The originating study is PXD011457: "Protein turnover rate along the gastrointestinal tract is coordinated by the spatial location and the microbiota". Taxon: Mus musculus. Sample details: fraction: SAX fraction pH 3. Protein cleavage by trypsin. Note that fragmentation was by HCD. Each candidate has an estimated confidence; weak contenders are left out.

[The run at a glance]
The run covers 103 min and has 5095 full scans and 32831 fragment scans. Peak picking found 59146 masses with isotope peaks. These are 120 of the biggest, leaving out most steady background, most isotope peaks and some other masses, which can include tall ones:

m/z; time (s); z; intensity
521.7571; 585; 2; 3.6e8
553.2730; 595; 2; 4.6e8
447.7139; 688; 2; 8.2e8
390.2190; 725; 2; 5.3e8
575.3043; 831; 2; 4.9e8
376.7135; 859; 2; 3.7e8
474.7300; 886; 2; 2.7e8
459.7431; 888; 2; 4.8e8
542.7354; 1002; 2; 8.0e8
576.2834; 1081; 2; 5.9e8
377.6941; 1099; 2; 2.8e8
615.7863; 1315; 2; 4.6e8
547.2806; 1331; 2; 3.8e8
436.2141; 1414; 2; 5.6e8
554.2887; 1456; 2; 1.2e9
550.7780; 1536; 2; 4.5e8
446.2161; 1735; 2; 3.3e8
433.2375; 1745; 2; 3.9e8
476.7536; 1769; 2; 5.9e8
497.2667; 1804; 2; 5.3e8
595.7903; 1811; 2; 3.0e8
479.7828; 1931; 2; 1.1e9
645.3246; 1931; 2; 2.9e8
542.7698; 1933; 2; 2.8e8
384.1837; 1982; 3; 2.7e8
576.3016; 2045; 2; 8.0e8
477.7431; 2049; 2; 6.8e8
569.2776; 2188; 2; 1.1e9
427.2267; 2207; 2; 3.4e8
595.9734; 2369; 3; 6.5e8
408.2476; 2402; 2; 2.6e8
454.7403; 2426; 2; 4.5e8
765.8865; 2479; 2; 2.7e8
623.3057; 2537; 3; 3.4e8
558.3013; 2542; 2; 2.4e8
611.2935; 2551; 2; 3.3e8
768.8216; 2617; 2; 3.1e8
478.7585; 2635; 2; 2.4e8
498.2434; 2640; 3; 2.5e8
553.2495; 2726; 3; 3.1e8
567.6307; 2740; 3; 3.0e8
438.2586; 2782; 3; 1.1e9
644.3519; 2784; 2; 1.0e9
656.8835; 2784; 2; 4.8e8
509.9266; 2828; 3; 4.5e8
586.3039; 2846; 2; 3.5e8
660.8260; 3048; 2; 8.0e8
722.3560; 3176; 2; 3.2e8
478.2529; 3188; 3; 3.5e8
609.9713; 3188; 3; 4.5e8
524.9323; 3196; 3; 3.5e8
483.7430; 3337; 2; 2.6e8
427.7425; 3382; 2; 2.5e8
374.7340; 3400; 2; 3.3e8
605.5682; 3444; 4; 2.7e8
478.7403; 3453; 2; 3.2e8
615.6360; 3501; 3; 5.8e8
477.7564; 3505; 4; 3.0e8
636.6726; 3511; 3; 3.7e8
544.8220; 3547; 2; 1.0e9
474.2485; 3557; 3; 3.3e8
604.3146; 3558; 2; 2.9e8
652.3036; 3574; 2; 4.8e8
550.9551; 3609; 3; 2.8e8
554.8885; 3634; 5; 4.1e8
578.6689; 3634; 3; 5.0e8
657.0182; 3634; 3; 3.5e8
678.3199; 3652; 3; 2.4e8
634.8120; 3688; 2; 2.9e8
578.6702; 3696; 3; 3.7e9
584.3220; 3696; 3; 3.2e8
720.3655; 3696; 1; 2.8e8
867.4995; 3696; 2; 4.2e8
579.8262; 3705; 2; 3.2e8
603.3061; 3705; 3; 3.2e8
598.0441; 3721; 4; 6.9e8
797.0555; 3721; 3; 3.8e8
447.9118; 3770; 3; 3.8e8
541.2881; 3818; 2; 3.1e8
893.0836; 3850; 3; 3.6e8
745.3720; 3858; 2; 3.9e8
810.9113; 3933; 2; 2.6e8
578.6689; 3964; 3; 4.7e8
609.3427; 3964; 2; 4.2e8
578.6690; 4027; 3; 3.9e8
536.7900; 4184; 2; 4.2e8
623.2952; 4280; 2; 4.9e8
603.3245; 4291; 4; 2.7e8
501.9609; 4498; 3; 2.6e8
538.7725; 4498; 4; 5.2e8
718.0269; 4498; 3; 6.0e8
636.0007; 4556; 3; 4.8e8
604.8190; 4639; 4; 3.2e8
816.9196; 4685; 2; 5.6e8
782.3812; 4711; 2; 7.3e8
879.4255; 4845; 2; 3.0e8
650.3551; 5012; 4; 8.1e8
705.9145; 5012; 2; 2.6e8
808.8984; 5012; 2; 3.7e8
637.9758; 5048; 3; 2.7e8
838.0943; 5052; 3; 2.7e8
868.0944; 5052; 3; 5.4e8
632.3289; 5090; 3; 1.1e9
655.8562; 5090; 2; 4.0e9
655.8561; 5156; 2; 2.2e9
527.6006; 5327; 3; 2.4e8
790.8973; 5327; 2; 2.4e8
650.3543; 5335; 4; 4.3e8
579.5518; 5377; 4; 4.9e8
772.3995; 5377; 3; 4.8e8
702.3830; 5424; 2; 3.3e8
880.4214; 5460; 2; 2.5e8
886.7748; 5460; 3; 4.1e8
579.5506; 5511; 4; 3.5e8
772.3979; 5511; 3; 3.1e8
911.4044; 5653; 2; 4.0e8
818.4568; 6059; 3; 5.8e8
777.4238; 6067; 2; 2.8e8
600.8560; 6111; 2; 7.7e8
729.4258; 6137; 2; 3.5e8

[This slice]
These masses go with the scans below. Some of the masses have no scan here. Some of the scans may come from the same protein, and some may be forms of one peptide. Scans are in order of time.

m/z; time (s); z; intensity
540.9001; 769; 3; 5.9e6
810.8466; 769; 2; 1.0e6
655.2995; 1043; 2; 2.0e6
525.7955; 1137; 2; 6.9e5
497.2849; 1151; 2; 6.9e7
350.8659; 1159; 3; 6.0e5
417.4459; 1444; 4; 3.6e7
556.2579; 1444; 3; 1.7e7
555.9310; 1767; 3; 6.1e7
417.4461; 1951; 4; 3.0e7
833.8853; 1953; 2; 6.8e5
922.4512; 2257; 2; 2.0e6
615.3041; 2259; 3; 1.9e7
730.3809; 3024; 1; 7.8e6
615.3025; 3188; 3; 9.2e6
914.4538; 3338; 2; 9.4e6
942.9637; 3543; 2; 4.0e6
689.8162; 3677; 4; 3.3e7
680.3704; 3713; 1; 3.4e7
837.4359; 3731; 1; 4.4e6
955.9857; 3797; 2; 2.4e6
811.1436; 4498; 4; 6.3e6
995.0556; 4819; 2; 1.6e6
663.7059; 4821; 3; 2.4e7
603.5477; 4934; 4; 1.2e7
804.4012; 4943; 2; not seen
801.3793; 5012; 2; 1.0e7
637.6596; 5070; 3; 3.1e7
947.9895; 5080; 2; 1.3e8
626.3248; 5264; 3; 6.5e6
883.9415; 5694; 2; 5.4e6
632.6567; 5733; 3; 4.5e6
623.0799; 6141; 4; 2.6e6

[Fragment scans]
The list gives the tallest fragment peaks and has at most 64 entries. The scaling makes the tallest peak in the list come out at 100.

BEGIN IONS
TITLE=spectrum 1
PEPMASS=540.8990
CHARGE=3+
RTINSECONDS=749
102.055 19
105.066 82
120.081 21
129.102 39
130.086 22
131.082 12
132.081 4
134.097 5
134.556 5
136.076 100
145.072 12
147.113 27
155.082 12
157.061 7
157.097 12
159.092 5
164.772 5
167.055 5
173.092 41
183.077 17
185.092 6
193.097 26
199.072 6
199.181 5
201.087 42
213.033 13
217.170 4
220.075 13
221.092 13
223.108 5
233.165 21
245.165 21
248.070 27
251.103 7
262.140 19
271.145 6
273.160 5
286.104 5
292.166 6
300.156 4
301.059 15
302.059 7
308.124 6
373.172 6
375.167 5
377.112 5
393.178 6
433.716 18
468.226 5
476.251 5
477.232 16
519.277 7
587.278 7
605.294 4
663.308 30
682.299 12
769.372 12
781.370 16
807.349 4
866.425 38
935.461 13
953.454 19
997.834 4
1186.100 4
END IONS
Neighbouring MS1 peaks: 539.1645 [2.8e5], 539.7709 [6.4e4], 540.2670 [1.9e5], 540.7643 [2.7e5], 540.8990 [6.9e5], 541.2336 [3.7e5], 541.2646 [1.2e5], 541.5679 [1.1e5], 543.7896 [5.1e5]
Possible identities: {"SC(+57.02)EAGYSPSYKEDK": 0.99}
From: Cathepsin B (Ctsb, P10605)
Labelled peaks: {"imm Y": 136.076, "y1-18": 129.102, "y7": 866.425, "y1": 147.113, "b2": 248.070, "y1-17": 130.086, "imm E": 102.055, "y2": 262.140, "y8": 953.454, "y7^2": 433.716, "y8^2": 477.232, "a2": 220.075, "y6": 769.372, "y10^2": 587.278, "y4": 519.277, "y3-18": 373.172, "internal-GYS": 308.124, "y8-18^2": 468.226, "internal-PSYK": 476.251, "b3": 377.112, "internal-PSYKE": 605.294}

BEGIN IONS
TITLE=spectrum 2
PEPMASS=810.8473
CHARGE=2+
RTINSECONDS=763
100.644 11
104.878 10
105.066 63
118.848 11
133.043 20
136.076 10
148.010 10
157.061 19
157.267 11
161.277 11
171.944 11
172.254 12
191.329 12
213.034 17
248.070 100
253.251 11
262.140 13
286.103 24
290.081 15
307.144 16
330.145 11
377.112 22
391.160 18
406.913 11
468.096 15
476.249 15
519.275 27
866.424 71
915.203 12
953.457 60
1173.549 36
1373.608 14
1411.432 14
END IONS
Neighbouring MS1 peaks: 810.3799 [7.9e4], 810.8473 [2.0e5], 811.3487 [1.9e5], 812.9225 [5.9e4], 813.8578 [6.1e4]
The same neutral mass as scan 1, at another charge and at about the same time. Recurring here: scan 1's b2, b3, y2, y4, y7 and y8.
Possible identities: {"SC(+57.02)EAGYSPSYKEDK": 0.99}
From: Cathepsin B (Ctsb, P10605)
Labelled peaks: {"b2": 248.070, "y7": 866.424, "y8": 953.457, "y10": 1173.549, "y4": 519.275, "b3": 377.112, "imm C(cam)": 133.043, "internal-PSYK": 476.249, "internal-C(+57.02)E": 290.081, "y2": 262.140, "imm Y": 136.076}

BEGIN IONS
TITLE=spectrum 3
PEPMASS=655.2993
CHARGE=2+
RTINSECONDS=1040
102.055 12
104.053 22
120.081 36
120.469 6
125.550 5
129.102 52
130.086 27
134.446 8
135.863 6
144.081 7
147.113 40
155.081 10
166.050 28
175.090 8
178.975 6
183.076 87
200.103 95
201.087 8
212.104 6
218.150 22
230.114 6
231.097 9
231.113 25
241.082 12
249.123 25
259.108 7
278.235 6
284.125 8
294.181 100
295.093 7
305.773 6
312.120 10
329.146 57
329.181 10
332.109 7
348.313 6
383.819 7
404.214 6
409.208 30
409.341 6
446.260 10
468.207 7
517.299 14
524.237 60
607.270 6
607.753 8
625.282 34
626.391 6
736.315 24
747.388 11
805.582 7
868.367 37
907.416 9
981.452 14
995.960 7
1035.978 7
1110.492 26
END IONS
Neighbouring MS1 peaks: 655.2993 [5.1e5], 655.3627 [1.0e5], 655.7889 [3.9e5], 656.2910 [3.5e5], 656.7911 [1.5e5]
Possible identities: {"AQEIDQTN(+0.98)DFK": 0.99}
From: Isovaleryl-CoA dehydrogenase, mitochondrial (Ivd, Q9JHI5)
Labelled peaks: {"y2": 294.181, "b2": 200.103, "b2-17": 183.076, "y4": 524.237, "b3": 329.146, "y1-18": 129.102, "y1": 147.113, "y7": 868.367, "imm F": 120.081, "y5": 625.282, "y3": 409.208, "y1-17": 130.086, "y9": 1110.492, "y6-17": 736.315, "y8": 981.452, "imm E": 102.055, "b3-17": 312.120, "internal-TN(+0.98)D": 332.109, "y5-18": 607.270, "internal-QT": 230.114, "internal-QT-18": 212.104}

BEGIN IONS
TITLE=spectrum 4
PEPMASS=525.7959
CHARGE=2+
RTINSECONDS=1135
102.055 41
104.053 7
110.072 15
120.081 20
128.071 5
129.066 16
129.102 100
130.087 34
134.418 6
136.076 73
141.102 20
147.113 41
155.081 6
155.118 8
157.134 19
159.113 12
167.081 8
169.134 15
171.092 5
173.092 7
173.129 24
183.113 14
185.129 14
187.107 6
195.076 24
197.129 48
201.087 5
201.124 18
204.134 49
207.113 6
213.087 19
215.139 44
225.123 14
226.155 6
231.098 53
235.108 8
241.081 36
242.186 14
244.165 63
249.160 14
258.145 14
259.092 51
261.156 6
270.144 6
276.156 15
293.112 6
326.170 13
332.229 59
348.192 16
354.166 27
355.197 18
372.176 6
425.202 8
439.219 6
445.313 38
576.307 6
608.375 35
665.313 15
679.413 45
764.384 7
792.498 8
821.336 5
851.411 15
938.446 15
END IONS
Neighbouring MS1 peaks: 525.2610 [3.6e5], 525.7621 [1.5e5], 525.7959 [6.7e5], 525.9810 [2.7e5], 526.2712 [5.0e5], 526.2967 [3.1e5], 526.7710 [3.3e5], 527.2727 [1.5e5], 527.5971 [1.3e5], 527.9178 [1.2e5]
Possible identities: {"EELAYLK(+57.02)K": 0.75, "something unlisted": 0.25}
From: Keratin, type I cytoskeletal 19 (Krt19, P19001) (or a close relative), if the peptide is right
Labelled peaks: {"y1-18": 129.102, "imm Y": 136.076, "y2": 332.229, "a2": 231.098, "b2": 259.092, "y5": 679.413, "y1": 147.113, "a1": 102.055, "y3": 445.313, "b2-18": 241.081, "y4": 608.375, "y1-17": 130.087, "b3-18": 354.166, "internal-LA-28": 157.134, "internal-LAY": 348.192, "internal-LA": 185.129, "b4-18": 425.202, "internal-AY": 235.108, "y6": 792.498, "b3": 372.176, "internal-AY-28": 207.113}

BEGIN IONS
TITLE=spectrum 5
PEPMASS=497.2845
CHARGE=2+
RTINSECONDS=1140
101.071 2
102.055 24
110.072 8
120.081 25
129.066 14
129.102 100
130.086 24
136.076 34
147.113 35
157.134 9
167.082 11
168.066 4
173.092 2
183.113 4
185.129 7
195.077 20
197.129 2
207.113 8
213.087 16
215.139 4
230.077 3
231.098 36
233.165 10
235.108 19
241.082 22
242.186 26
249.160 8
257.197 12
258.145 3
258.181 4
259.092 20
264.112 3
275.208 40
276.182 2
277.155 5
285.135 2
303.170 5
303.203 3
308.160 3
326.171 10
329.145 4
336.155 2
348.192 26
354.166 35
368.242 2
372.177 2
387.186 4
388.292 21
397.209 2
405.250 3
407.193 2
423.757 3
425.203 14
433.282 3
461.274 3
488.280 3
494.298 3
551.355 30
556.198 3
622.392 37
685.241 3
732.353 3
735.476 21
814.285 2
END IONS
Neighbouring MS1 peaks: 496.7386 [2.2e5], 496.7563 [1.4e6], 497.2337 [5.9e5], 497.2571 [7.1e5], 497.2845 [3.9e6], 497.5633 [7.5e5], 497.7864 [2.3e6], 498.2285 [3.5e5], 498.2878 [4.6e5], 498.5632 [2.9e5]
Possible identities: {"EELAYLKK": 0.99}
From: Keratin, type I cytoskeletal 19 (Krt19, P19001) (or a close relative)
Labelled peaks: {"y1-18": 129.102, "y2": 275.208, "y5": 622.392, "a2": 231.098, "b3-18": 354.166, "y1": 147.113, "imm Y": 136.076, "y4": 551.355, "internal-LAY": 348.192, "internal-LK": 242.186, "a1": 102.055, "y1-17": 130.086, "b2-18": 241.082, "y6": 735.476, "y3": 388.292, "b2": 259.092, "internal-AY": 235.108, "b4-18": 425.203, "y2-18": 257.197, "internal-LA-28": 157.134, "internal-YL-28": 249.160, "internal-AY-28": 207.113, "internal-LA": 185.129, "internal-YL": 277.155, "y2-17": 258.181, "precursor-18^2": 488.280, "y7-18^2": 423.757, "internal-LAYL": 461.274, "internal-YLK": 405.250, "y6^2": 368.242, "b3": 372.177, "y4^2": 276.182}

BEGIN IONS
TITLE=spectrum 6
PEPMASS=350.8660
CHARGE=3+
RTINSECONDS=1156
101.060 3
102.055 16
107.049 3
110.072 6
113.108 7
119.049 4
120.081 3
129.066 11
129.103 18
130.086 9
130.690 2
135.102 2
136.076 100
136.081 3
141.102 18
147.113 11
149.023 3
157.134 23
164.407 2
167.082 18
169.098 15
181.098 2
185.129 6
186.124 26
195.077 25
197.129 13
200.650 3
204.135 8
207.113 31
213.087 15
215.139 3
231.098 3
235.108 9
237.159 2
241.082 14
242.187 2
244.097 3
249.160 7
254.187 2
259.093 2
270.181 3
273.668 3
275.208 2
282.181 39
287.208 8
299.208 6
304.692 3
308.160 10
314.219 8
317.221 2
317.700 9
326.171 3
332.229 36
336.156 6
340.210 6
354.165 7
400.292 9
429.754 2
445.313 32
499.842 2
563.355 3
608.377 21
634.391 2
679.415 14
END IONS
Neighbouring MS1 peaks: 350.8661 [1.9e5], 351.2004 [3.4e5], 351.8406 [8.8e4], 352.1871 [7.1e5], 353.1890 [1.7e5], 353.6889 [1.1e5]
Against scan 5, the neutral mass is about 57.02 Da heavier. Shared peaks include scan 5's b2 and y1. Shifted by that mass, divided by the ion's charge: that scan's y2 to 332.229, y3 to 445.313, y4 to 608.377, y4^2 to 304.692, y5 to 679.415.
Possible identities: {"EELAYLK(+57.02)K": 0.75, "something unlisted": 0.25}
From: Keratin, type I cytoskeletal 19 (Krt19, P19001) (or a close relative), if the peptide is right
Labelled peaks: {"imm Y": 136.076, "y2": 332.229, "y3": 445.313, "y4": 608.377, "y1-18": 129.103, "a1": 102.055, "b2-18": 241.082, "y5": 679.415, "y1": 147.113, "y1-17": 130.086, "y2-18": 314.219, "b3-18": 354.165, "y5^2": 340.210, "a2": 231.098, "y4^2": 304.692, "b2": 259.093}

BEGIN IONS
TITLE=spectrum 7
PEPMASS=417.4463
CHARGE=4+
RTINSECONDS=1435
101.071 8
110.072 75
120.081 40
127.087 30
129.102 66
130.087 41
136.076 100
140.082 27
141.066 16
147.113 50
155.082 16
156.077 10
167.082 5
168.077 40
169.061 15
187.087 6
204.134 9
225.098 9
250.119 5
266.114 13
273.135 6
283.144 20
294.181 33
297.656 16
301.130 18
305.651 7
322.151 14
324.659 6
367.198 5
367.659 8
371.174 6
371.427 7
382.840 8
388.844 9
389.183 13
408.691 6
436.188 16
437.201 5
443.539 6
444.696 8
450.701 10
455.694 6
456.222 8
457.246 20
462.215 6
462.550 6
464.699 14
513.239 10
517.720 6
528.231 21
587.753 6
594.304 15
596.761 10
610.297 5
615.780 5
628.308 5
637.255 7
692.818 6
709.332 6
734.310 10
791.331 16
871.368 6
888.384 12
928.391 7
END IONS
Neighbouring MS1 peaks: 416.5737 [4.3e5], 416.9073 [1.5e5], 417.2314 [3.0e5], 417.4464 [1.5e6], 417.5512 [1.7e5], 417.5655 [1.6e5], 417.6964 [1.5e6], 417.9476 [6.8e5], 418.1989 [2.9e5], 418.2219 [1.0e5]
Possible identities: {"QGPGPSRDYN(+0.98)HYFK": 0.98}
From: Keratin, type I cytoskeletal 19 (Krt19, P19001) (or a close relative)
Labelled peaks: {"imm Y": 136.076, "imm H": 110.072, "y1-18": 129.102, "y1": 147.113, "y1-17": 130.087, "b2-18": 168.077, "imm F": 120.081, "y2": 294.181, "internal-GP-28": 127.087, "b10-18^2": 528.231, "y3": 457.246, "internal-HY": 301.130, "y4^2": 297.656, "internal-GP": 155.082, "b2-17": 169.061, "y4": 594.304, "b4-18": 322.151, "b3-17": 266.114, "b8-18^2": 389.183, "b11-18^2": 596.761, "internal-PSRDYN(+0.98)": 734.310, "a1": 101.071, "internal-PSRD": 456.222, "y12^4+i": 371.427, "internal-HY-28": 273.135, "y11^2": 692.818, "y5": 709.332, "y12^4": 371.174, "y11^3+i": 462.550, "y11^3": 462.215, "internal-PGPSRD": 610.297, "y9^2": 615.780}

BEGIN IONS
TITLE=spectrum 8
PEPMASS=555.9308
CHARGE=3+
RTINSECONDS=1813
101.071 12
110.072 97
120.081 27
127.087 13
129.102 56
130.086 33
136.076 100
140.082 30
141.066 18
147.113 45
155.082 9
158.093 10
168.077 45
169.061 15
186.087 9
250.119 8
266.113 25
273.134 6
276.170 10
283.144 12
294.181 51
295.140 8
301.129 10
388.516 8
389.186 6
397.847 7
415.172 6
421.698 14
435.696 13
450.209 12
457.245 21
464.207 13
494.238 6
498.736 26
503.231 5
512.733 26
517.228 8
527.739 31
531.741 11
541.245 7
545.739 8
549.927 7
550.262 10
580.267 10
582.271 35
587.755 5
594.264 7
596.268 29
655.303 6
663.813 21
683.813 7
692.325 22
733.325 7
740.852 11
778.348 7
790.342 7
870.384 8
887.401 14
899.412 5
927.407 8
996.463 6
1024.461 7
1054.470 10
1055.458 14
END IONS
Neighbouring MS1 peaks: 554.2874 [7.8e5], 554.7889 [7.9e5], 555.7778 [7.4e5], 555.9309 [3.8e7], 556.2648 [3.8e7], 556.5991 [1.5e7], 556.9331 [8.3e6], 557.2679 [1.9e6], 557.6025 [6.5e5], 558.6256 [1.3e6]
Against scan 7, the neutral mass is about 0.99 Da lighter. The peaks in common include that scan's y1, y2 and y3. Shifted by that mass, divided by the ion's charge: scan 7's y11^2 to 692.325.
Possible identities: {"QGPGPSRDYNHYFK": 0.90}
From: Keratin, type I cytoskeletal 19 (Krt19, P19001) (or a close relative)
Labelled peaks: {"imm Y": 136.076, "imm H": 110.072, "y1-18": 129.102, "y2": 294.181, "b2-18": 168.077, "y1": 147.113, "y1-17": 130.086, "b10-18^2": 527.739, "b11-18^2": 596.268, "imm F": 120.081, "b3-17": 266.113, "y11^2": 692.325, "y3": 457.245, "y10^2": 663.813, "b2-17": 169.061, "b10-17": 1055.458, "internal-GP-28": 127.087, "a1": 101.071, "y12^2": 740.852, "b10-18": 1054.470, "a2": 158.093, "precursor-18^3+i": 550.262, "y2-18": 276.170, "internal-HY": 301.129, "b2": 186.087, "internal-GP": 155.082, "b8-17": 778.348, "internal-PSRDYN": 733.325, "y11-17^2": 683.813, "precursor-18^3": 549.927, "y12^3": 494.238, "y10-17^2": 655.303, "internal-YNH": 415.172, "internal-HY-28": 273.134, "b8-18^2": 389.186}

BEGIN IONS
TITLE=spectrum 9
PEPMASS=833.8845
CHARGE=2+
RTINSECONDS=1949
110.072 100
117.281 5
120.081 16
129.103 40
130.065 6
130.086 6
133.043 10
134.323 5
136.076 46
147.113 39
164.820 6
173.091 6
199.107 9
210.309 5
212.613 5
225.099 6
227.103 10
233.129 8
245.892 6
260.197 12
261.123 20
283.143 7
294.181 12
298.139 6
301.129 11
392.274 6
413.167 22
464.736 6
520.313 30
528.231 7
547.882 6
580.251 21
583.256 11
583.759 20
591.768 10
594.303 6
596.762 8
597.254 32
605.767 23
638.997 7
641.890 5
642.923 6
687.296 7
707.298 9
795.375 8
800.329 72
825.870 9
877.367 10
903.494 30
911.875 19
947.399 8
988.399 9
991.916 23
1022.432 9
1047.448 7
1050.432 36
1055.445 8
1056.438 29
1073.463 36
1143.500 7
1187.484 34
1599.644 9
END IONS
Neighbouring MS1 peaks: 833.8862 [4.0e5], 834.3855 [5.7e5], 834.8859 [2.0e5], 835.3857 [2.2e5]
The same neutral mass as scan 7, in a different charge state, but 9 min later. The peaks in common include scan 7's y1, y2 and y4.
Possible identities: {"QGPGPSRDYN(+0.98)HYFK": 0.98}
From: Keratin, type I cytoskeletal 19 (Krt19, P19001) (or a close relative)
Labelled peaks: {"imm H": 110.072, "imm Y": 136.076, "y1-18": 129.103, "y1": 147.113, "b10": 1073.463, "b11-17^2": 597.254, "b10-17": 1056.438, "b11^2": 605.767, "imm F": 120.081, "y2": 294.181, "b11-18^2": 596.762, "b10-18": 1055.445, "b8": 795.375, "b10-18^2": 528.231, "b3": 283.143, "b12^2": 687.296, "y1-17": 130.086, "y4": 594.303}

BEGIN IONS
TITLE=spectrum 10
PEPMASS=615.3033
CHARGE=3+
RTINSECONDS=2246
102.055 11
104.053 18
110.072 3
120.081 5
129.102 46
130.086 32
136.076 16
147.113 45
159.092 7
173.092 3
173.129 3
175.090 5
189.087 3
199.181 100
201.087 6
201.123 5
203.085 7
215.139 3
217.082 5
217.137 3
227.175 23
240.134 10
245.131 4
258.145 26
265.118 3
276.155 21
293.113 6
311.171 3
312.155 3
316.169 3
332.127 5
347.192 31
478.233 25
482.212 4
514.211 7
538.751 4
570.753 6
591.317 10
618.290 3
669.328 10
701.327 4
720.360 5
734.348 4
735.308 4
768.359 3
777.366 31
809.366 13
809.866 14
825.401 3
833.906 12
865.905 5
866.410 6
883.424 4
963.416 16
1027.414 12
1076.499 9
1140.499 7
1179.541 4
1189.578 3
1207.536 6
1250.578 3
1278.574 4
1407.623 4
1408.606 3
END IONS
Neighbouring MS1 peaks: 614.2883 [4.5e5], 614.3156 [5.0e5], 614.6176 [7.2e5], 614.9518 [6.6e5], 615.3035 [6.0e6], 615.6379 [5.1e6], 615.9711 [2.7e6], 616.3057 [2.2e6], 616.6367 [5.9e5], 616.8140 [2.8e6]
Possible identities: {"ILSEM(+15.99)RSQYEIMAEK": 0.99}
From: Keratin, type I cytoskeletal 19 (Krt19, P19001) (or a close relative)
Labelled peaks: {"a2": 199.181, "y1-18": 129.102, "y1": 147.113, "y1-17": 130.086, "y3": 347.192, "y13-64^2": 777.366, "y2-18": 258.145, "y4": 478.233, "b2": 227.175, "y2": 276.155, "imm M": 104.053, "imm Y": 136.076, "y13^2+i": 809.866, "y13^2": 809.366, "y14-64^2": 833.906, "imm E": 102.055, "y5": 591.317, "y11-64^2": 669.328, "internal-MA": 203.085, "internal-YE": 293.113, "y14^2+i": 866.410, "internal-AE": 201.087, "internal-LS": 201.123, "internal-SE": 217.082, "internal-MAE": 332.127, "y14^2": 865.905, "y6": 720.360, "internal-MA-28": 175.090, "internal-IM": 245.131, "y7": 883.424, "y11^2": 701.327, "internal-LS-28": 173.129, "internal-IMA": 316.169, "internal-IM-28": 217.137, "internal-YE-28": 265.118, "b10-18^2": 618.290, "internal-SE-28": 189.087, "b10-64": 1189.578, "internal-AE-28": 173.092}

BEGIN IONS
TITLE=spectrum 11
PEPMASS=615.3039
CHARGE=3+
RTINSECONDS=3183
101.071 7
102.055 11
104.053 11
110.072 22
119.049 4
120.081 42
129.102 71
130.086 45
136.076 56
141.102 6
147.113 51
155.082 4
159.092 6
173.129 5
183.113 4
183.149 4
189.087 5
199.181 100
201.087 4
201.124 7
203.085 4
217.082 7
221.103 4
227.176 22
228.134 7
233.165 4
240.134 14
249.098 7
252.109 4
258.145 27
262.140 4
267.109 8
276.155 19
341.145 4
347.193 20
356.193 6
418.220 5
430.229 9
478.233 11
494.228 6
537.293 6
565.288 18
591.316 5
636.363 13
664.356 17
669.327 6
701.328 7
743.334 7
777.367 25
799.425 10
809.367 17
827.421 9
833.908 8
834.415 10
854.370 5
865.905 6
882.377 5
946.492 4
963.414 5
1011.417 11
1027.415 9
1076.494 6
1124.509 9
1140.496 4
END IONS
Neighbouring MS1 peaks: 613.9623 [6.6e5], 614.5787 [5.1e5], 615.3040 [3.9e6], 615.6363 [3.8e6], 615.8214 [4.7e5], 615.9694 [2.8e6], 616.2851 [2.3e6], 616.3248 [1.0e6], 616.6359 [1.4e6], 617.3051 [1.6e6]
Same precursor as scan 10, but 16 min later. The peaks in common include scan 10's y1, y2, y3, y4, y5, y11^2, y13^2 and y14^2.
Possible identities: {"ILSEM(+15.99)RSQYEIMAEK": 0.95}
From: Keratin, type I cytoskeletal 19 (Krt19, P19001) (or a close relative)
Labelled peaks: {"a2": 199.181, "y1-18": 129.102, "imm Y": 136.076, "y1": 147.113, "y1-17": 130.086, "y2-18": 258.145, "y13-64^2": 777.367, "b2": 227.176, "y3": 347.193, "y2": 276.155, "y13^2": 809.367, "y4": 478.233, "imm M": 104.053, "imm E": 102.055, "y14-64^2+i": 834.415, "y14-64^2": 833.908, "internal-SE": 217.082, "imm Q": 101.071, "internal-LS": 201.124, "y11^2": 701.328, "y14^2": 865.905, "y11-64^2": 669.327, "internal-LS-28": 173.129, "y5": 591.316, "internal-SE-28": 189.087, "internal-AE": 201.087, "internal-LS-18": 183.113, "internal-MA": 203.085}
Likely also present: RGFGFVYFQSHDAADK (3+), giving y2 262.140, b4 418.220, b5 565.288, b6 664.356, y7 743.334, b7 827.421

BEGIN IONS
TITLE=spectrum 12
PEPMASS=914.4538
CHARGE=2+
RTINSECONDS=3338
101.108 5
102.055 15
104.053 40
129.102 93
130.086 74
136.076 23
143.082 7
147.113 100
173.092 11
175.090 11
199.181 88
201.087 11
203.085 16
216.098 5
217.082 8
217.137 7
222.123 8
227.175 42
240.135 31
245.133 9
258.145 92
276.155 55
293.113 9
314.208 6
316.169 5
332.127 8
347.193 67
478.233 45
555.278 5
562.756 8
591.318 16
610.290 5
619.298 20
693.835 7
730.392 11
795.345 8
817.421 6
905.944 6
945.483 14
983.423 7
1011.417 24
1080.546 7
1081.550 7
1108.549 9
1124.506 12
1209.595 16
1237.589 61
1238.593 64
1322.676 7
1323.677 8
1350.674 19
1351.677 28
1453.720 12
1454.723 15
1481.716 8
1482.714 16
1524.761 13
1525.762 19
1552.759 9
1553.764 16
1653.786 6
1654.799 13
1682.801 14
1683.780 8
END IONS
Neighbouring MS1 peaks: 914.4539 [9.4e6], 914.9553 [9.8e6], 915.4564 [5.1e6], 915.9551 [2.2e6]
Against scan 10, the neutral mass is about 16.00 Da lighter. Recurring here: scan 10's b2, y1, y2, y3, y4 and y5.
Possible identities: {"ILSEMRSQYEIMAEK": 0.99}
From: Keratin, type I cytoskeletal 19 (Krt19, P19001) (or a close relative)
Labelled peaks: {"y1": 147.113, "y1-18": 129.102, "y2-18": 258.145, "a2": 199.181, "y1-17": 130.086, "y3": 347.193, "b10+i": 1238.593, "b10": 1237.589, "y2": 276.155, "y4": 478.233, "b2": 227.175, "imm M": 104.053, "b11+i": 1351.677, "imm Y": 136.076, "b10^2": 619.298, "a13+i": 1525.762, "b11": 1350.674, "y5": 591.318, "internal-MA": 203.085, "a10": 1209.595, "b13+i": 1553.764, "imm E": 102.055, "a12+i": 1454.723, "b8": 945.483, "a13": 1524.761, "a12": 1453.720, "b6": 730.392, "internal-AE": 201.087, "internal-AE-28": 173.092, "internal-MA-28": 175.090, "internal-IM": 245.133, "b9": 1108.549, "internal-YE": 293.113, "b13": 1552.759, "a11+i": 1323.677, "internal-MAE": 332.127, "b12": 1481.716, "internal-SE": 217.082, "internal-IM-28": 217.137, "a9+i": 1081.550, "a9": 1080.546, "a11": 1322.676, "b7": 817.421, "b3": 314.208, "precursor-17^2": 905.944, "b10-18^2": 610.290, "imm K": 101.108, "internal-IMA": 316.169, "internal-SQ": 216.098}

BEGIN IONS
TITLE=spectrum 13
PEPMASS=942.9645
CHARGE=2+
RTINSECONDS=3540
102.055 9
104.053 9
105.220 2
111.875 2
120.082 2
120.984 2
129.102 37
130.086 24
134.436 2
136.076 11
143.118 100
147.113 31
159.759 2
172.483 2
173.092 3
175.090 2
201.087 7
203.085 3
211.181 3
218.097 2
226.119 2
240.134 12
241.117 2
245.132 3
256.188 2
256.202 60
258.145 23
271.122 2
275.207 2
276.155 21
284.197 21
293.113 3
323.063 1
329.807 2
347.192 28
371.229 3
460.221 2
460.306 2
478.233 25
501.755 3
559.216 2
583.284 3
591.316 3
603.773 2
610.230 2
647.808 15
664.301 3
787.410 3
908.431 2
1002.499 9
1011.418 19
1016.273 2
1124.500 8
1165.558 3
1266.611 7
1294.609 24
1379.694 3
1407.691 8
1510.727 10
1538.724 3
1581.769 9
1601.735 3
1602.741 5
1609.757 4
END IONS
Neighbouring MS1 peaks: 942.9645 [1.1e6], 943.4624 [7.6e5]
Compared with scan 12, the neutral mass is about 57.02 Da heavier. The peaks in common include that scan's y1, y2, y3, y4 and y5. Shifted by that mass: scan 12's b2 to 284.197, b3 to 371.229, b6 to 787.410, b8 to 1002.499, b9 to 1165.558.
Possible identities: {"(+57.02)-ILSEMRSQYEIMAEK": 0.70, "something unlisted": 0.30}
From: Keratin, type I cytoskeletal 19 (Krt19, P19001) (or a close relative), if the peptide is right
Labelled peaks: {"a1": 143.118, "a2": 256.202, "y1-18": 129.102, "y1": 147.113, "y3": 347.192, "y4": 478.233, "b10": 1294.609, "y1-17": 130.086, "y2-18": 258.145, "y2": 276.155, "b2": 284.197, "b10^2": 647.808, "imm Y": 136.076, "a13": 1581.769, "b8": 1002.499, "imm M": 104.053, "imm E": 102.055, "b11": 1407.691, "a10": 1266.611, "internal-AE": 201.087, "y13+i": 1602.741, "b13": 1609.757, "a11": 1379.694, "internal-IM": 245.132, "internal-MA": 203.085, "b3": 371.229, "b8^2": 501.755, "b9": 1165.558, "y5": 591.316, "internal-AE-28": 173.092, "y13": 1601.735, "internal-YE": 293.113, "b9^2": 583.284, "b6": 787.410, "b12": 1538.724, "y4-18": 460.221, "internal-MA-28": 175.090}

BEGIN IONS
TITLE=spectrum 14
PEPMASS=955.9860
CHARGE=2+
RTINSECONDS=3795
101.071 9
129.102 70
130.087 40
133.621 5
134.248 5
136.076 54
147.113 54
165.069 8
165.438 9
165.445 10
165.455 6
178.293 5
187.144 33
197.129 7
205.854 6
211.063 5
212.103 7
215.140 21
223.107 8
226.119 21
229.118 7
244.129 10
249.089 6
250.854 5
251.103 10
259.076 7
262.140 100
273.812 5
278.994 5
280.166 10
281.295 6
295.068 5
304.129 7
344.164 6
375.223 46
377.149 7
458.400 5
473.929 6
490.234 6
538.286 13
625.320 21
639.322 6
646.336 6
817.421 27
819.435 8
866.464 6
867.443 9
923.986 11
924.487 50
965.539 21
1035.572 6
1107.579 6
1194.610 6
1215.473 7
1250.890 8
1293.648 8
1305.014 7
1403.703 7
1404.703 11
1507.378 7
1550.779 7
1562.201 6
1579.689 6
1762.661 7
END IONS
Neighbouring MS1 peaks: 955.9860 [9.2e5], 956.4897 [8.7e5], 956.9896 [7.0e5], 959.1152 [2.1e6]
Possible identities: {"ITM(+15.99)QNLNDRLASYLDK": 0.80, "LTM(+15.99)QNLNDRLASYLDK": 0.20}
Mass alone cannot separate the I and L versions.
From: Keratin, type I cytoskeletal 19 (Krt19, P19001) (or a close relative)
Labelled peaks, taking the likeliest candidate: {"y2": 262.140, "y1-18": 129.102, "imm Y": 136.076, "y1": 147.113, "y3": 375.223, "y1-17": 130.087, "a2": 187.144, "b2": 215.140, "y8": 965.539, "y5": 625.320, "y4": 538.286, "precursor-64^2": 923.986, "y12-17": 1404.703, "y2-18": 244.129, "internal-SY": 251.103, "imm Q": 101.071, "internal-SY-28": 223.107, "internal-LD": 229.118, "internal-TM(+15.99)Q": 377.149, "b2-18": 197.129, "internal-TM(+15.99)": 249.089, "b4": 490.234, "y10": 1194.610, "b3-18": 344.164}

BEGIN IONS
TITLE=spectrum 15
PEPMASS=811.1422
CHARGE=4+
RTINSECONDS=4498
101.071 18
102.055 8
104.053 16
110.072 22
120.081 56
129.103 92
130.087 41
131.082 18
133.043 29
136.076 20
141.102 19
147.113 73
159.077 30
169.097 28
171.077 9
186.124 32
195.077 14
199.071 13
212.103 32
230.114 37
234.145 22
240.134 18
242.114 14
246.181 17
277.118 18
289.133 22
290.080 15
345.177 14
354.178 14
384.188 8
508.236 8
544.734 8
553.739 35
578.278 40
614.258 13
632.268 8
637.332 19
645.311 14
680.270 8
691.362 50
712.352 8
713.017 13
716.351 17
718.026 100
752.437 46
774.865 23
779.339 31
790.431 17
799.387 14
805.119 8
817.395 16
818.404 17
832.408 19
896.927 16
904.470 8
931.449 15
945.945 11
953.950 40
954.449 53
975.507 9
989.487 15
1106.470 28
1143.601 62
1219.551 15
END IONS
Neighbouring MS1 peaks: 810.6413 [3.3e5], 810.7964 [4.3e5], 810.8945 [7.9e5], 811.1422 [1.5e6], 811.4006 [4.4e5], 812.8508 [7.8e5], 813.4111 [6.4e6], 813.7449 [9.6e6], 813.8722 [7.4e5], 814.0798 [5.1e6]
Possible identities: {"LGMRGSNTC(+57.02)ELVFEDC(+57.02)KVPAANVLSQESK isolated at M+2": 0.90}
From: Isovaleryl-CoA dehydrogenase, mitochondrial (Ivd, Q9JHI5)
Labelled peaks: {"y1-18": 129.103, "y1": 147.113, "y11": 1143.601, "imm F": 120.081, "y6": 691.362, "y1-17": 130.087, "y5": 578.278, "b10^2": 553.739, "imm C(cam)": 133.043, "b10": 1106.470, "y2": 234.145, "internal-PAA": 240.134, "imm Q": 101.071, "y7": 790.431, "b8+i": 818.404, "b7": 716.351, "imm M": 104.053, "b8": 817.395, "b11": 1219.551, "internal-PAAN": 354.178, "y3-18": 345.177, "b8-18": 799.387, "y9": 975.507, "imm E": 102.055, "b10-18^2": 544.734, "y8": 904.470}

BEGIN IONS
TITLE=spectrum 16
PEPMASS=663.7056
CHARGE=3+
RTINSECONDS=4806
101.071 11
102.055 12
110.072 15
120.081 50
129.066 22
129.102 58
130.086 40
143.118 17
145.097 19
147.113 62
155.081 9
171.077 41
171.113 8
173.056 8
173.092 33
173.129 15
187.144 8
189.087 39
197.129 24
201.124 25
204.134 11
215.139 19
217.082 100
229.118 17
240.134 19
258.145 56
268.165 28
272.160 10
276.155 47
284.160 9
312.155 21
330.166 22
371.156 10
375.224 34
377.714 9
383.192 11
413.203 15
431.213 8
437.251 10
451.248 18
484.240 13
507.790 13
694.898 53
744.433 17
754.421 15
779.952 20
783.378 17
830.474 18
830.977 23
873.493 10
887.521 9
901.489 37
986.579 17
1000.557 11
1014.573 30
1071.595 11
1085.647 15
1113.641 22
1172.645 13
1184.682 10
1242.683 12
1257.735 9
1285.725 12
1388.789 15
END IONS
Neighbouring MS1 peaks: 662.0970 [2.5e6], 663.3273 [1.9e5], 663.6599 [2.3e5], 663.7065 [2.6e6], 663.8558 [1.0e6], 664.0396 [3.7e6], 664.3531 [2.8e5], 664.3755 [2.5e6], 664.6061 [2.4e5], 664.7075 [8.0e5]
Possible identities: {"TDLTAVPASRGITAFIVEK": 0.90}
From: Isovaleryl-CoA dehydrogenase, mitochondrial (Ivd, Q9JHI5)
Labelled peaks: {"b2": 217.082, "y1": 147.113, "y1-18": 129.102, "y2-18": 258.145, "y13^2": 694.898, "imm F": 120.081, "y2": 276.155, "y1-17": 130.086, "a2": 189.087, "y3": 375.224, "internal-TA": 173.092, "internal-AVP": 268.165, "internal-DL-28": 201.124, "internal-VP": 197.129, "y16^2+i": 830.977, "b3": 330.166, "b3-18": 312.155, "y15^2": 779.952, "internal-LT": 215.139, "internal-TA-28": 145.097, "y16^2": 830.474, "internal-DL": 229.118, "internal-AV-28": 143.118, "y14^2": 744.433, "y13": 1388.789, "b4-18": 413.203, "b5-18": 484.240, "imm E": 102.055, "internal-TAV": 272.160, "internal-TA-18": 155.081, "b4": 431.213, "internal-AV": 171.113, "internal-LT-28": 187.144}

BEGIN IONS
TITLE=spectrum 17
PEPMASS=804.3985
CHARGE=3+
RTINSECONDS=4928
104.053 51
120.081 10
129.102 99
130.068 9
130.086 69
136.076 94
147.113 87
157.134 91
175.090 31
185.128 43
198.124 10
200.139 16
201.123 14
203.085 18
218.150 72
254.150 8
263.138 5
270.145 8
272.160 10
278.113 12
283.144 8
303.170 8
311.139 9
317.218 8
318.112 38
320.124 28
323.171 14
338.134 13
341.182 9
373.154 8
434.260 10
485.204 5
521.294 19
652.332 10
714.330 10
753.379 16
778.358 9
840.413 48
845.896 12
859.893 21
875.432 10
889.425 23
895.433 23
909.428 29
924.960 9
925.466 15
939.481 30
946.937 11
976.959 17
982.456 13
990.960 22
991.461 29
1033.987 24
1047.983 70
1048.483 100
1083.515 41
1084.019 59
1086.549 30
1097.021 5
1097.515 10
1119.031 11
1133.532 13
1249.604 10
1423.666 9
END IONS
Possible identities: {"MADMYTRLMASRQYVYNVAK": 0.90}
From: Isovaleryl-CoA dehydrogenase, mitochondrial (Ivd, Q9JHI5)
Labelled peaks: {"b17^2+i": 1048.483, "y1-18": 129.102, "imm Y": 136.076, "y1": 147.113, "y2": 218.150, "b17^2": 1047.983, "y1-17": 130.086, "imm M": 104.053, "b3": 318.112, "a2": 175.090, "b16^2+i": 991.461, "b15^2": 909.428, "b16^2": 990.960, "b14^2": 859.893, "b2": 203.085, "y2-18": 200.139, "y2-17": 201.123, "b8": 982.456, "b18^2": 1097.515, "b12^2": 714.330, "b13^2": 778.358, "y3": 317.218}
Likely also present: AISSYFVSTMSSSIK (2+), giving b2 185.128, b3 272.160, y4 434.260, y5 521.294, y6 652.332, y7 753.379, y8 840.413, y9 939.481, y10 1086.549

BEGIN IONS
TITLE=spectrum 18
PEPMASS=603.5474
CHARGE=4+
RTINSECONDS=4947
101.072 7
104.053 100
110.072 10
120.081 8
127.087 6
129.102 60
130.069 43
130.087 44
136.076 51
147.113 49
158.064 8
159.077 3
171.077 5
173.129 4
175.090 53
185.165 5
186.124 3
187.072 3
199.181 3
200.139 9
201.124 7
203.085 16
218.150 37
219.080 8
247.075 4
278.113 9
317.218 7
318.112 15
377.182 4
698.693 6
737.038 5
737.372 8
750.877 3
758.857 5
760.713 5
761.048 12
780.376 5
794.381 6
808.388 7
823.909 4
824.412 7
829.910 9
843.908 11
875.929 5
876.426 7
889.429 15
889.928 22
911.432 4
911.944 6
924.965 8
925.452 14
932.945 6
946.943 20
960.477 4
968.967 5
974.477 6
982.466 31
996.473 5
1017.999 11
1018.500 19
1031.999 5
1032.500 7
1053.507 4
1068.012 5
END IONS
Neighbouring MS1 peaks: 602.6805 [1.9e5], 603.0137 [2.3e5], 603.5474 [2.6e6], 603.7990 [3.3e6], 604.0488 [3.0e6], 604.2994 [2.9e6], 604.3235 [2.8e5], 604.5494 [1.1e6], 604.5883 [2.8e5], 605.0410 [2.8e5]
Same neutral mass as scan 17, at another charge and at about the same time. Shared peaks include that scan's b2, b3, y1, y2 and y3.
Possible identities: {"MADMYTRLMASRQYVYNVAK": 0.90}
From: Isovaleryl-CoA dehydrogenase, mitochondrial (Ivd, Q9JHI5)
Labelled peaks: {"imm M": 104.053, "y1-18": 129.102, "a2": 175.090, "imm Y": 136.076, "y1": 147.113, "y1-17": 130.087, "y2": 218.150, "b2": 203.085, "b3": 318.112, "y19^3+i": 761.048, "y2-18": 200.139, "internal-YN": 278.113, "y18^3+i": 737.372, "internal-DM-28": 219.080, "imm Q": 101.072, "y3": 317.218, "y2-17": 201.124, "y17^3": 698.693, "y18^3": 737.038, "y19^3": 760.713, "internal-DM": 247.075, "internal-VYN": 377.182, "internal-AD": 187.072, "internal-AS": 159.077}

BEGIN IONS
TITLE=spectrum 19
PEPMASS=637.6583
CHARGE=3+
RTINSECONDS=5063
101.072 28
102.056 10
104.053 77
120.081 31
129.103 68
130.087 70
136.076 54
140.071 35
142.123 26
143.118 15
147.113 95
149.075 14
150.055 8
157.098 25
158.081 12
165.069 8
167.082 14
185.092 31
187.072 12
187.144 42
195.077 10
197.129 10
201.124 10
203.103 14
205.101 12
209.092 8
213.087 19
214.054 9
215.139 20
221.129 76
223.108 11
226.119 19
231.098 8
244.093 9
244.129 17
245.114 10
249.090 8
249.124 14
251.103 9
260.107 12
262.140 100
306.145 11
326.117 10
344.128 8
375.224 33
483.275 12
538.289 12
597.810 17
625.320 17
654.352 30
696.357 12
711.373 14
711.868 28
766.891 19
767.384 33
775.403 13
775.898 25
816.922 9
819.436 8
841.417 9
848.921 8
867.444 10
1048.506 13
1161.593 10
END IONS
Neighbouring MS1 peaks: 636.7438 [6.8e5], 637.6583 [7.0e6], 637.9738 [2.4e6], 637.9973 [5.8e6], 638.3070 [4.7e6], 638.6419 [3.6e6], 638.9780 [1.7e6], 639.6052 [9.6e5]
Possible identities: {"ITM(+15.99)QNLNDRLASYLDK": 0.80, "LTM(+15.99)QNLNDRLASYLDK": 0.20}
Mass alone cannot separate the I and L versions.
From: Keratin, type I cytoskeletal 19 (Krt19, P19001) (or a close relative)
Labelled peaks, taking the likeliest candidate: {"y2": 262.140, "y1": 147.113, "imm M": 104.053, "y1-17": 130.087, "y1-18": 129.103, "imm Y": 136.076, "a2": 187.144, "y3": 375.224, "y11^2": 654.352, "imm Q": 101.072, "b2": 215.139, "y13-17^2": 766.891, "y10^2": 597.810, "y5": 625.320, "y2-18": 244.129, "y12^2": 711.373, "y13^2": 775.403, "y8^2": 483.275, "y4": 538.289, "y6": 696.357, "internal-SY-28": 223.108, "y2-17": 245.114, "b2-18": 197.129, "y14-64^2": 816.922, "internal-SY": 251.103, "internal-TM(+15.99)": 249.090, "y14^2": 848.921}

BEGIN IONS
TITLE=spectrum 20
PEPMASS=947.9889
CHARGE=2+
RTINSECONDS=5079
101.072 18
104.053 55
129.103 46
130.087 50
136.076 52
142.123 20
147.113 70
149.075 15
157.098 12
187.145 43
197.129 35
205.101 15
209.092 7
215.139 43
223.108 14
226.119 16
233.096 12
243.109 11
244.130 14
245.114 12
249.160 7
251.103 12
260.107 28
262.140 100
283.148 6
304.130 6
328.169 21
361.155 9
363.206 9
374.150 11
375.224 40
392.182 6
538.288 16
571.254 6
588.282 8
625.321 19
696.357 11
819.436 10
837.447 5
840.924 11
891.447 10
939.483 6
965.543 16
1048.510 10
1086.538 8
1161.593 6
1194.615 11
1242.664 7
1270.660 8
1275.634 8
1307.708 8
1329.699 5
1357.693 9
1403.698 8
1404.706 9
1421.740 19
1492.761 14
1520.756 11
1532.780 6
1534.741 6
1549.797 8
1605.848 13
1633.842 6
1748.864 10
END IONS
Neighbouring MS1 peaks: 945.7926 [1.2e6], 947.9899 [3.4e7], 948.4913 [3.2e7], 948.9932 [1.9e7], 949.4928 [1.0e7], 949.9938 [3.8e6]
Possible identities: {"ITMQNLNDRLASYLDK": 0.80, "LTMQNLNDRLASYLDK": 0.20}
Mass alone cannot separate the I and L versions.
From: Keratin, type I cytoskeletal 19 (Krt19, P19001) (or a close relative)
Labelled peaks, taking the likeliest candidate: {"y2": 262.140, "y1": 147.113, "imm M": 104.053, "imm Y": 136.076, "y1-17": 130.087, "y1-18": 129.103, "a2": 187.145, "b2": 215.139, "y3": 375.224, "b2-18": 197.129, "internal-MQ": 260.107, "b3-18": 328.169, "y5": 625.321, "y12": 1421.740, "imm Q": 101.072, "y4": 538.288, "y8": 965.543, "internal-TM-28": 205.101, "y2-18": 244.130, "internal-SY-28": 223.108, "a13": 1492.761, "a14": 1605.848, "internal-SY": 251.103, "y2-17": 245.114, "internal-TM": 233.096, "y10": 1194.615, "y14^2": 840.924, "b13": 1520.756, "y6": 696.357, "internal-MQN": 374.150, "internal-QN": 243.109, "y15^2": 891.447, "b15": 1748.864, "internal-TMQ": 361.155, "y12-17": 1404.706, "b12": 1357.693, "y11": 1307.708, "b5": 588.282, "b9": 1086.538, "y13": 1549.797, "b11": 1270.660, "a11": 1242.664, "b5-17": 571.254, "internal-YLD": 392.182, "precursor-17^2": 939.483, "y13-17": 1532.780, "b14": 1633.842, "a12": 1329.699}

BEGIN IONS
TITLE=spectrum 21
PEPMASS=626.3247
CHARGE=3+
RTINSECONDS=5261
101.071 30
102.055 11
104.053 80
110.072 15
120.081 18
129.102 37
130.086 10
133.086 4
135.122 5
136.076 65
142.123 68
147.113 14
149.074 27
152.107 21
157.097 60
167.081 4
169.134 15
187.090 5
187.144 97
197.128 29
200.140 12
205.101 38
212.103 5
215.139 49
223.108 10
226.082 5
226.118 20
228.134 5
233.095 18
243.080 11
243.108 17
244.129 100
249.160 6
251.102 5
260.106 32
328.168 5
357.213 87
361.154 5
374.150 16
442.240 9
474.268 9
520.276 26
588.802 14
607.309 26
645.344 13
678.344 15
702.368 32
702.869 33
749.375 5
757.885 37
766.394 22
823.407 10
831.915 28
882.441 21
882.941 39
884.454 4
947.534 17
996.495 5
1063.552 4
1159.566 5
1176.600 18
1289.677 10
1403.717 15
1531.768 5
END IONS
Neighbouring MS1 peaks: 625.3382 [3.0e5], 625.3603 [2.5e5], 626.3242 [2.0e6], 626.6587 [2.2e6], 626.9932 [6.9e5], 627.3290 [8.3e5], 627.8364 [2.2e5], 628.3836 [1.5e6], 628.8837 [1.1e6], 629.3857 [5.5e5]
Possible identities: {"ITMQNLNDRLASYLD(-18.01)K": 0.65, "LTMQNLNDRLASYLD(-18.01)K": 0.20}
Mass alone cannot separate the I and L versions.
From: Keratin, type I cytoskeletal 19 (Krt19, P19001) (or a close relative)
Labelled peaks, taking the likeliest candidate: {"y2": 244.129, "a2": 187.144, "y3": 357.213, "imm M": 104.053, "imm Y": 136.076, "b2": 215.139, "y15^2+i": 882.941, "internal-TM-28": 205.101, "y1-18": 129.102, "y13-17^2": 757.885, "y12^2+i": 702.869, "internal-MQ": 260.106, "y12^2": 702.368, "imm Q": 101.071, "b2-18": 197.128, "y14^2": 831.915, "y5": 607.309, "y4": 520.276, "y13^2": 766.394, "y15^2": 882.441, "y2-18": 226.118, "internal-TM": 233.095, "y10": 1176.600, "internal-QN": 243.108, "y8": 947.534, "internal-MQN": 374.150, "y12": 1403.717, "y6": 678.344, "y1": 147.113, "y10^2": 588.802, "y11^2": 645.344, "internal-NL-28": 200.140, "y1-17": 130.086, "y14-17^2": 823.407, "internal-SY-28": 223.108, "y11": 1289.677, "y8^2": 474.268, "b3-18": 328.168, "internal-NL": 228.134, "y10-17": 1159.566, "internal-TMQ": 361.154, "internal-SY": 251.102}

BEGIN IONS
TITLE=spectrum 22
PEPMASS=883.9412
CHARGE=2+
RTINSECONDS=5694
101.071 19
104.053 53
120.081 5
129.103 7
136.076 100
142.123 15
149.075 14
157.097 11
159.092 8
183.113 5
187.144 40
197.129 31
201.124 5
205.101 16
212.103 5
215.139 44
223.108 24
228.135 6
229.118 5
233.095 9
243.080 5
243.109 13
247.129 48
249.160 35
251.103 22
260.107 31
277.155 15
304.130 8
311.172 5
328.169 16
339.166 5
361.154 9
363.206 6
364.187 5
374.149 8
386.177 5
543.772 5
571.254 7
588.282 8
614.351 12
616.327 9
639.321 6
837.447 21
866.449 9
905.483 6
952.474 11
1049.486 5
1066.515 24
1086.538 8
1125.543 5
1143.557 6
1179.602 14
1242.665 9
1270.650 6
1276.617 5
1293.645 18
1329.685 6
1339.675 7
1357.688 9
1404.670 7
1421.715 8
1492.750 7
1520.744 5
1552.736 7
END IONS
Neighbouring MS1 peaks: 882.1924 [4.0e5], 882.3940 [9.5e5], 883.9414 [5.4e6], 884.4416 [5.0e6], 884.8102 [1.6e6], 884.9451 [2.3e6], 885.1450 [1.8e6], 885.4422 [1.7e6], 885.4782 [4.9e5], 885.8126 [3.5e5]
Possible identities: {"ITMQNLNDRLASYLD": 0.75, "LTMQNLNDRLASYLD": 0.25}
Mass alone cannot separate the I and L versions.
From: Keratin, type I cytoskeletal 19 (Krt19, P19001) (or a close relative)
Labelled peaks, taking the likeliest candidate: {"imm Y": 136.076, "imm M": 104.053, "y2": 247.129, "b2": 215.139, "a2": 187.144, "internal-YL-28": 249.160, "b2-18": 197.129, "internal-MQ": 260.107, "internal-SY-28": 223.108, "y9": 1066.515, "internal-SY": 251.103, "y7": 837.447, "imm Q": 101.071, "y11": 1293.645, "b3-18": 328.169, "internal-TM-28": 205.101, "internal-YL": 277.155, "y10": 1179.602, "internal-QN": 243.109, "y8": 952.474, "b12": 1357.688, "internal-TMQ": 361.154, "internal-TM": 233.095, "a11": 1242.665, "b9": 1086.538, "b5": 588.282, "y12": 1421.715, "internal-MQN": 374.149, "b5-17": 571.254, "a13": 1492.750, "y13": 1552.736, "y12-17": 1404.670, "b12-18": 1339.675, "internal-NL": 228.135, "b11": 1270.650, "internal-SYL": 364.187, "b9^2": 543.772, "y11-17": 1276.617, "y2-18": 229.118, "y9-17": 1049.486, "b13": 1520.744, "internal-NDR": 386.177}

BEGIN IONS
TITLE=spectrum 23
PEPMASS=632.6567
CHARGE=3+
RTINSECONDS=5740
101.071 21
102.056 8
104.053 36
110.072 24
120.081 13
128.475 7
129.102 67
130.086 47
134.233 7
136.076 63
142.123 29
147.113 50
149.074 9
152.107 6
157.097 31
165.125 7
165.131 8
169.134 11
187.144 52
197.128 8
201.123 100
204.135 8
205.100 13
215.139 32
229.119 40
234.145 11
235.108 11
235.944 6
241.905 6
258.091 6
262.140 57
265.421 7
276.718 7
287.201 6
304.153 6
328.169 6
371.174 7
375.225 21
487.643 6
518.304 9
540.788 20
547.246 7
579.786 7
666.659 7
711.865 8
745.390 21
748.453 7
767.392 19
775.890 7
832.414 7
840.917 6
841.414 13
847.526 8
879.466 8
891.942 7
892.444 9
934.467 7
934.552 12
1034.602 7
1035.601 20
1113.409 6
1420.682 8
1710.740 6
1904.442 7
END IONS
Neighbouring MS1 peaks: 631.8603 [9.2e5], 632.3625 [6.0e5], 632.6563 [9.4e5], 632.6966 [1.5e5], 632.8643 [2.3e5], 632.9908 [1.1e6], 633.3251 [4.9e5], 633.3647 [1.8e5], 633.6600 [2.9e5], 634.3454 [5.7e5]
Possible identities: {"ITMQN(+0.98)LNDRLASYLDK": 0.45, "ITMQNLN(+0.98)DRLASYLDK": 0.35, "LTMQN(+0.98)LNDRLASYLDK": 0.15}
From: Keratin, type I cytoskeletal 19 (Krt19, P19001) (or a close relative)
Labelled peaks, taking the likeliest candidate: {"internal-N(+0.98)L-28": 201.123, "y1-18": 129.102, "imm Y": 136.076, "y2": 262.140, "a2": 187.144, "y1": 147.113, "y1-17": 130.086, "internal-N(+0.98)L": 229.119, "imm M": 104.053, "b2": 215.139, "imm Q": 101.071, "y3": 375.225, "y9^2": 540.788, "y14^2": 841.414, "y15^2+i": 892.444, "b2-18": 197.128, "y12^2": 711.865, "y15^2": 891.942, "y13^2": 775.890, "y14-18^2": 832.414, "b3-18": 328.169}

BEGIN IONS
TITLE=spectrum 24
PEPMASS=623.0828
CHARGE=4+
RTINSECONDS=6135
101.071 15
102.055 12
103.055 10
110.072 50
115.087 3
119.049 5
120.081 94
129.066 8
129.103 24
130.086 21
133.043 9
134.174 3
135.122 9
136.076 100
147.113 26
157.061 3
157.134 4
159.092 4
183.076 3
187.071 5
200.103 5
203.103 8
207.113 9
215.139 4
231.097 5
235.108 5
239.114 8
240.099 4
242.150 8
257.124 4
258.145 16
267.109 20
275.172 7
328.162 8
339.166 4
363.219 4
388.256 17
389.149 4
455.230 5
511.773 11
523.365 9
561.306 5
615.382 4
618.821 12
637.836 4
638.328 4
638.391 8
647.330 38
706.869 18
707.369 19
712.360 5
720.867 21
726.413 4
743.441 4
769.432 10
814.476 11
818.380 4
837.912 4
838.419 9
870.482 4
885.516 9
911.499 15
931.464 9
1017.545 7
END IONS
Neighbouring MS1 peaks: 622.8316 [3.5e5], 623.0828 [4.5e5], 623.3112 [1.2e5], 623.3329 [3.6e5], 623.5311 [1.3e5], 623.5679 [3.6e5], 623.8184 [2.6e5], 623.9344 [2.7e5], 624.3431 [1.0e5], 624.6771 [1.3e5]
Possible identities: {"HEGTGGRTLLVDGFYAAQQVLQK isolated at M+1": 0.99}
From: Trimethyllysine dioxygenase, mitochondrial (Tmlhe, Q91ZE0)
Labelled peaks: {"imm Y": 136.076, "imm F": 120.081, "imm H": 110.072, "b13^2": 647.330, "y1": 147.113, "y1-18": 129.103, "y1-17": 130.086, "b14^2": 720.867, "b2": 267.109, "y3": 388.256, "y2-17": 258.145, "imm Q": 101.071, "b12^2": 618.821, "imm E": 102.055, "y7": 814.476, "b10^2": 511.773, "y8": 885.516, "b16^2+i": 838.419, "internal-YA-28": 207.113, "a2": 239.114, "internal-LQ": 242.150, "internal-AQQ": 328.162, "y2": 275.172, "b9^2": 455.230, "internal-AQ": 200.103, "internal-YA": 235.108, "internal-EG": 187.071, "b11^2": 561.306, "y6": 743.441, "y6-17": 726.413, "b16^2": 837.912, "y5": 615.382, "b13-18^2": 638.328, "internal-QQ": 257.124, "internal-TL": 215.139}

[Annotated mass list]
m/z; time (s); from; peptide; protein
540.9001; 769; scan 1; SC(+57.02)EAGYSPSYKEDK; Ctsb
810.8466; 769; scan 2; SC(+57.02)EAGYSPSYKEDK; Ctsb
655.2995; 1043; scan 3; AQEIDQTN(+0.98)DFK; Ivd
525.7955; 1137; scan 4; EELAYLK(+57.02)K (uncertain); Krt19 (or a close relative), if the peptide is right
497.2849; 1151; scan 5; EELAYLKK; Krt19 (or a close relative)
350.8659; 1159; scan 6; EELAYLK(+57.02)K (uncertain); Krt19 (or a close relative), if the peptide is right
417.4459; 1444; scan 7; QGPGPSRDYN(+0.98)HYFK; Krt19 (or a close relative)
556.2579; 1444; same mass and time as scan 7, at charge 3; QGPGPSRDYN(+0.98)HYFK; Krt19 (or a close relative)
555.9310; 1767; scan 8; QGPGPSRDYNHYFK; Krt19 (or a close relative)
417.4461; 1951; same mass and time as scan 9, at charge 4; QGPGPSRDYN(+0.98)HYFK; Krt19 (or a close relative)
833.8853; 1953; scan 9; QGPGPSRDYN(+0.98)HYFK; Krt19 (or a close relative)
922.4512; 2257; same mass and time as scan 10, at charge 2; ILSEM(+15.99)RSQYEIMAEK; Krt19 (or a close relative)
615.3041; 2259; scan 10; ILSEM(+15.99)RSQYEIMAEK; Krt19 (or a close relative)
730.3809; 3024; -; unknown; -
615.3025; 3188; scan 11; ILSEM(+15.99)RSQYEIMAEK; Krt19 (or a close relative)
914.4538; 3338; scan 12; ILSEMRSQYEIMAEK; Krt19 (or a close relative)
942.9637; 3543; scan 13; (+57.02)-ILSEMRSQYEIMAEK (uncertain); Krt19 (or a close relative), if the peptide is right
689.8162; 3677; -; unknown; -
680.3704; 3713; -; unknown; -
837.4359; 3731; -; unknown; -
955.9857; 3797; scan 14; ITM(+15.99)QNLNDRLASYLDK (I or L uncertain); Krt19 (or a close relative)
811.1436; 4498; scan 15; LGMRGSNTC(+57.02)ELVFEDC(+57.02)KVPAANVLSQESK isolated at M+2; Ivd
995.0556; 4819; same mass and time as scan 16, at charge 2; TDLTAVPASRGITAFIVEK; Ivd
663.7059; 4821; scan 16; TDLTAVPASRGITAFIVEK; Ivd
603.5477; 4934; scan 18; MADMYTRLMASRQYVYNVAK; Ivd
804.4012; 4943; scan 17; MADMYTRLMASRQYVYNVAK; Ivd
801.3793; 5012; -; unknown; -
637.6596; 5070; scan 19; ITM(+15.99)QNLNDRLASYLDK (I or L uncertain); Krt19 (or a close relative)
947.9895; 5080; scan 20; ITMQNLNDRLASYLDK (I or L uncertain); Krt19 (or a close relative)
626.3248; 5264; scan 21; ITMQNLNDRLASYLD(-18.01)K (I or L uncertain); Krt19 (or a close relative)
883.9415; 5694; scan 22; ITMQNLNDRLASYLD (I or L uncertain); Krt19 (or a close relative)
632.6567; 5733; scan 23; ITMQN(+0.98)LNDRLASYLDK (site uncertain); Krt19 (or a close relative)
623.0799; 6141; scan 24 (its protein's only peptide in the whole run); HEGTGGRTLLVDGFYAAQQVLQK isolated at M+1; Tmlhe (rests on one peptide)

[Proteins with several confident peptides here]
- Scans 3, 15, 16, 17 and 18: 4 peptides of Isovaleryl-CoA dehydrogenase, mitochondrial (Ivd, Q9JHI5). These scans cover residues 66-76, 212-230, 244-272 and 327-346 of its 424 residues.
- Scans 5, 7, 8, 9, 10, 11, 12, 14, 19, 20, 21, 22 and 23: 5 peptides of Keratin, type I cytoskeletal 19 (Krt19, P19001). These scans cover residues 85-100, 122-135, 212-219 and 251-265 of its 403 residues. 3 of the peptides could also come from a close relative. Scans 4, 6 and 13 may belong here too.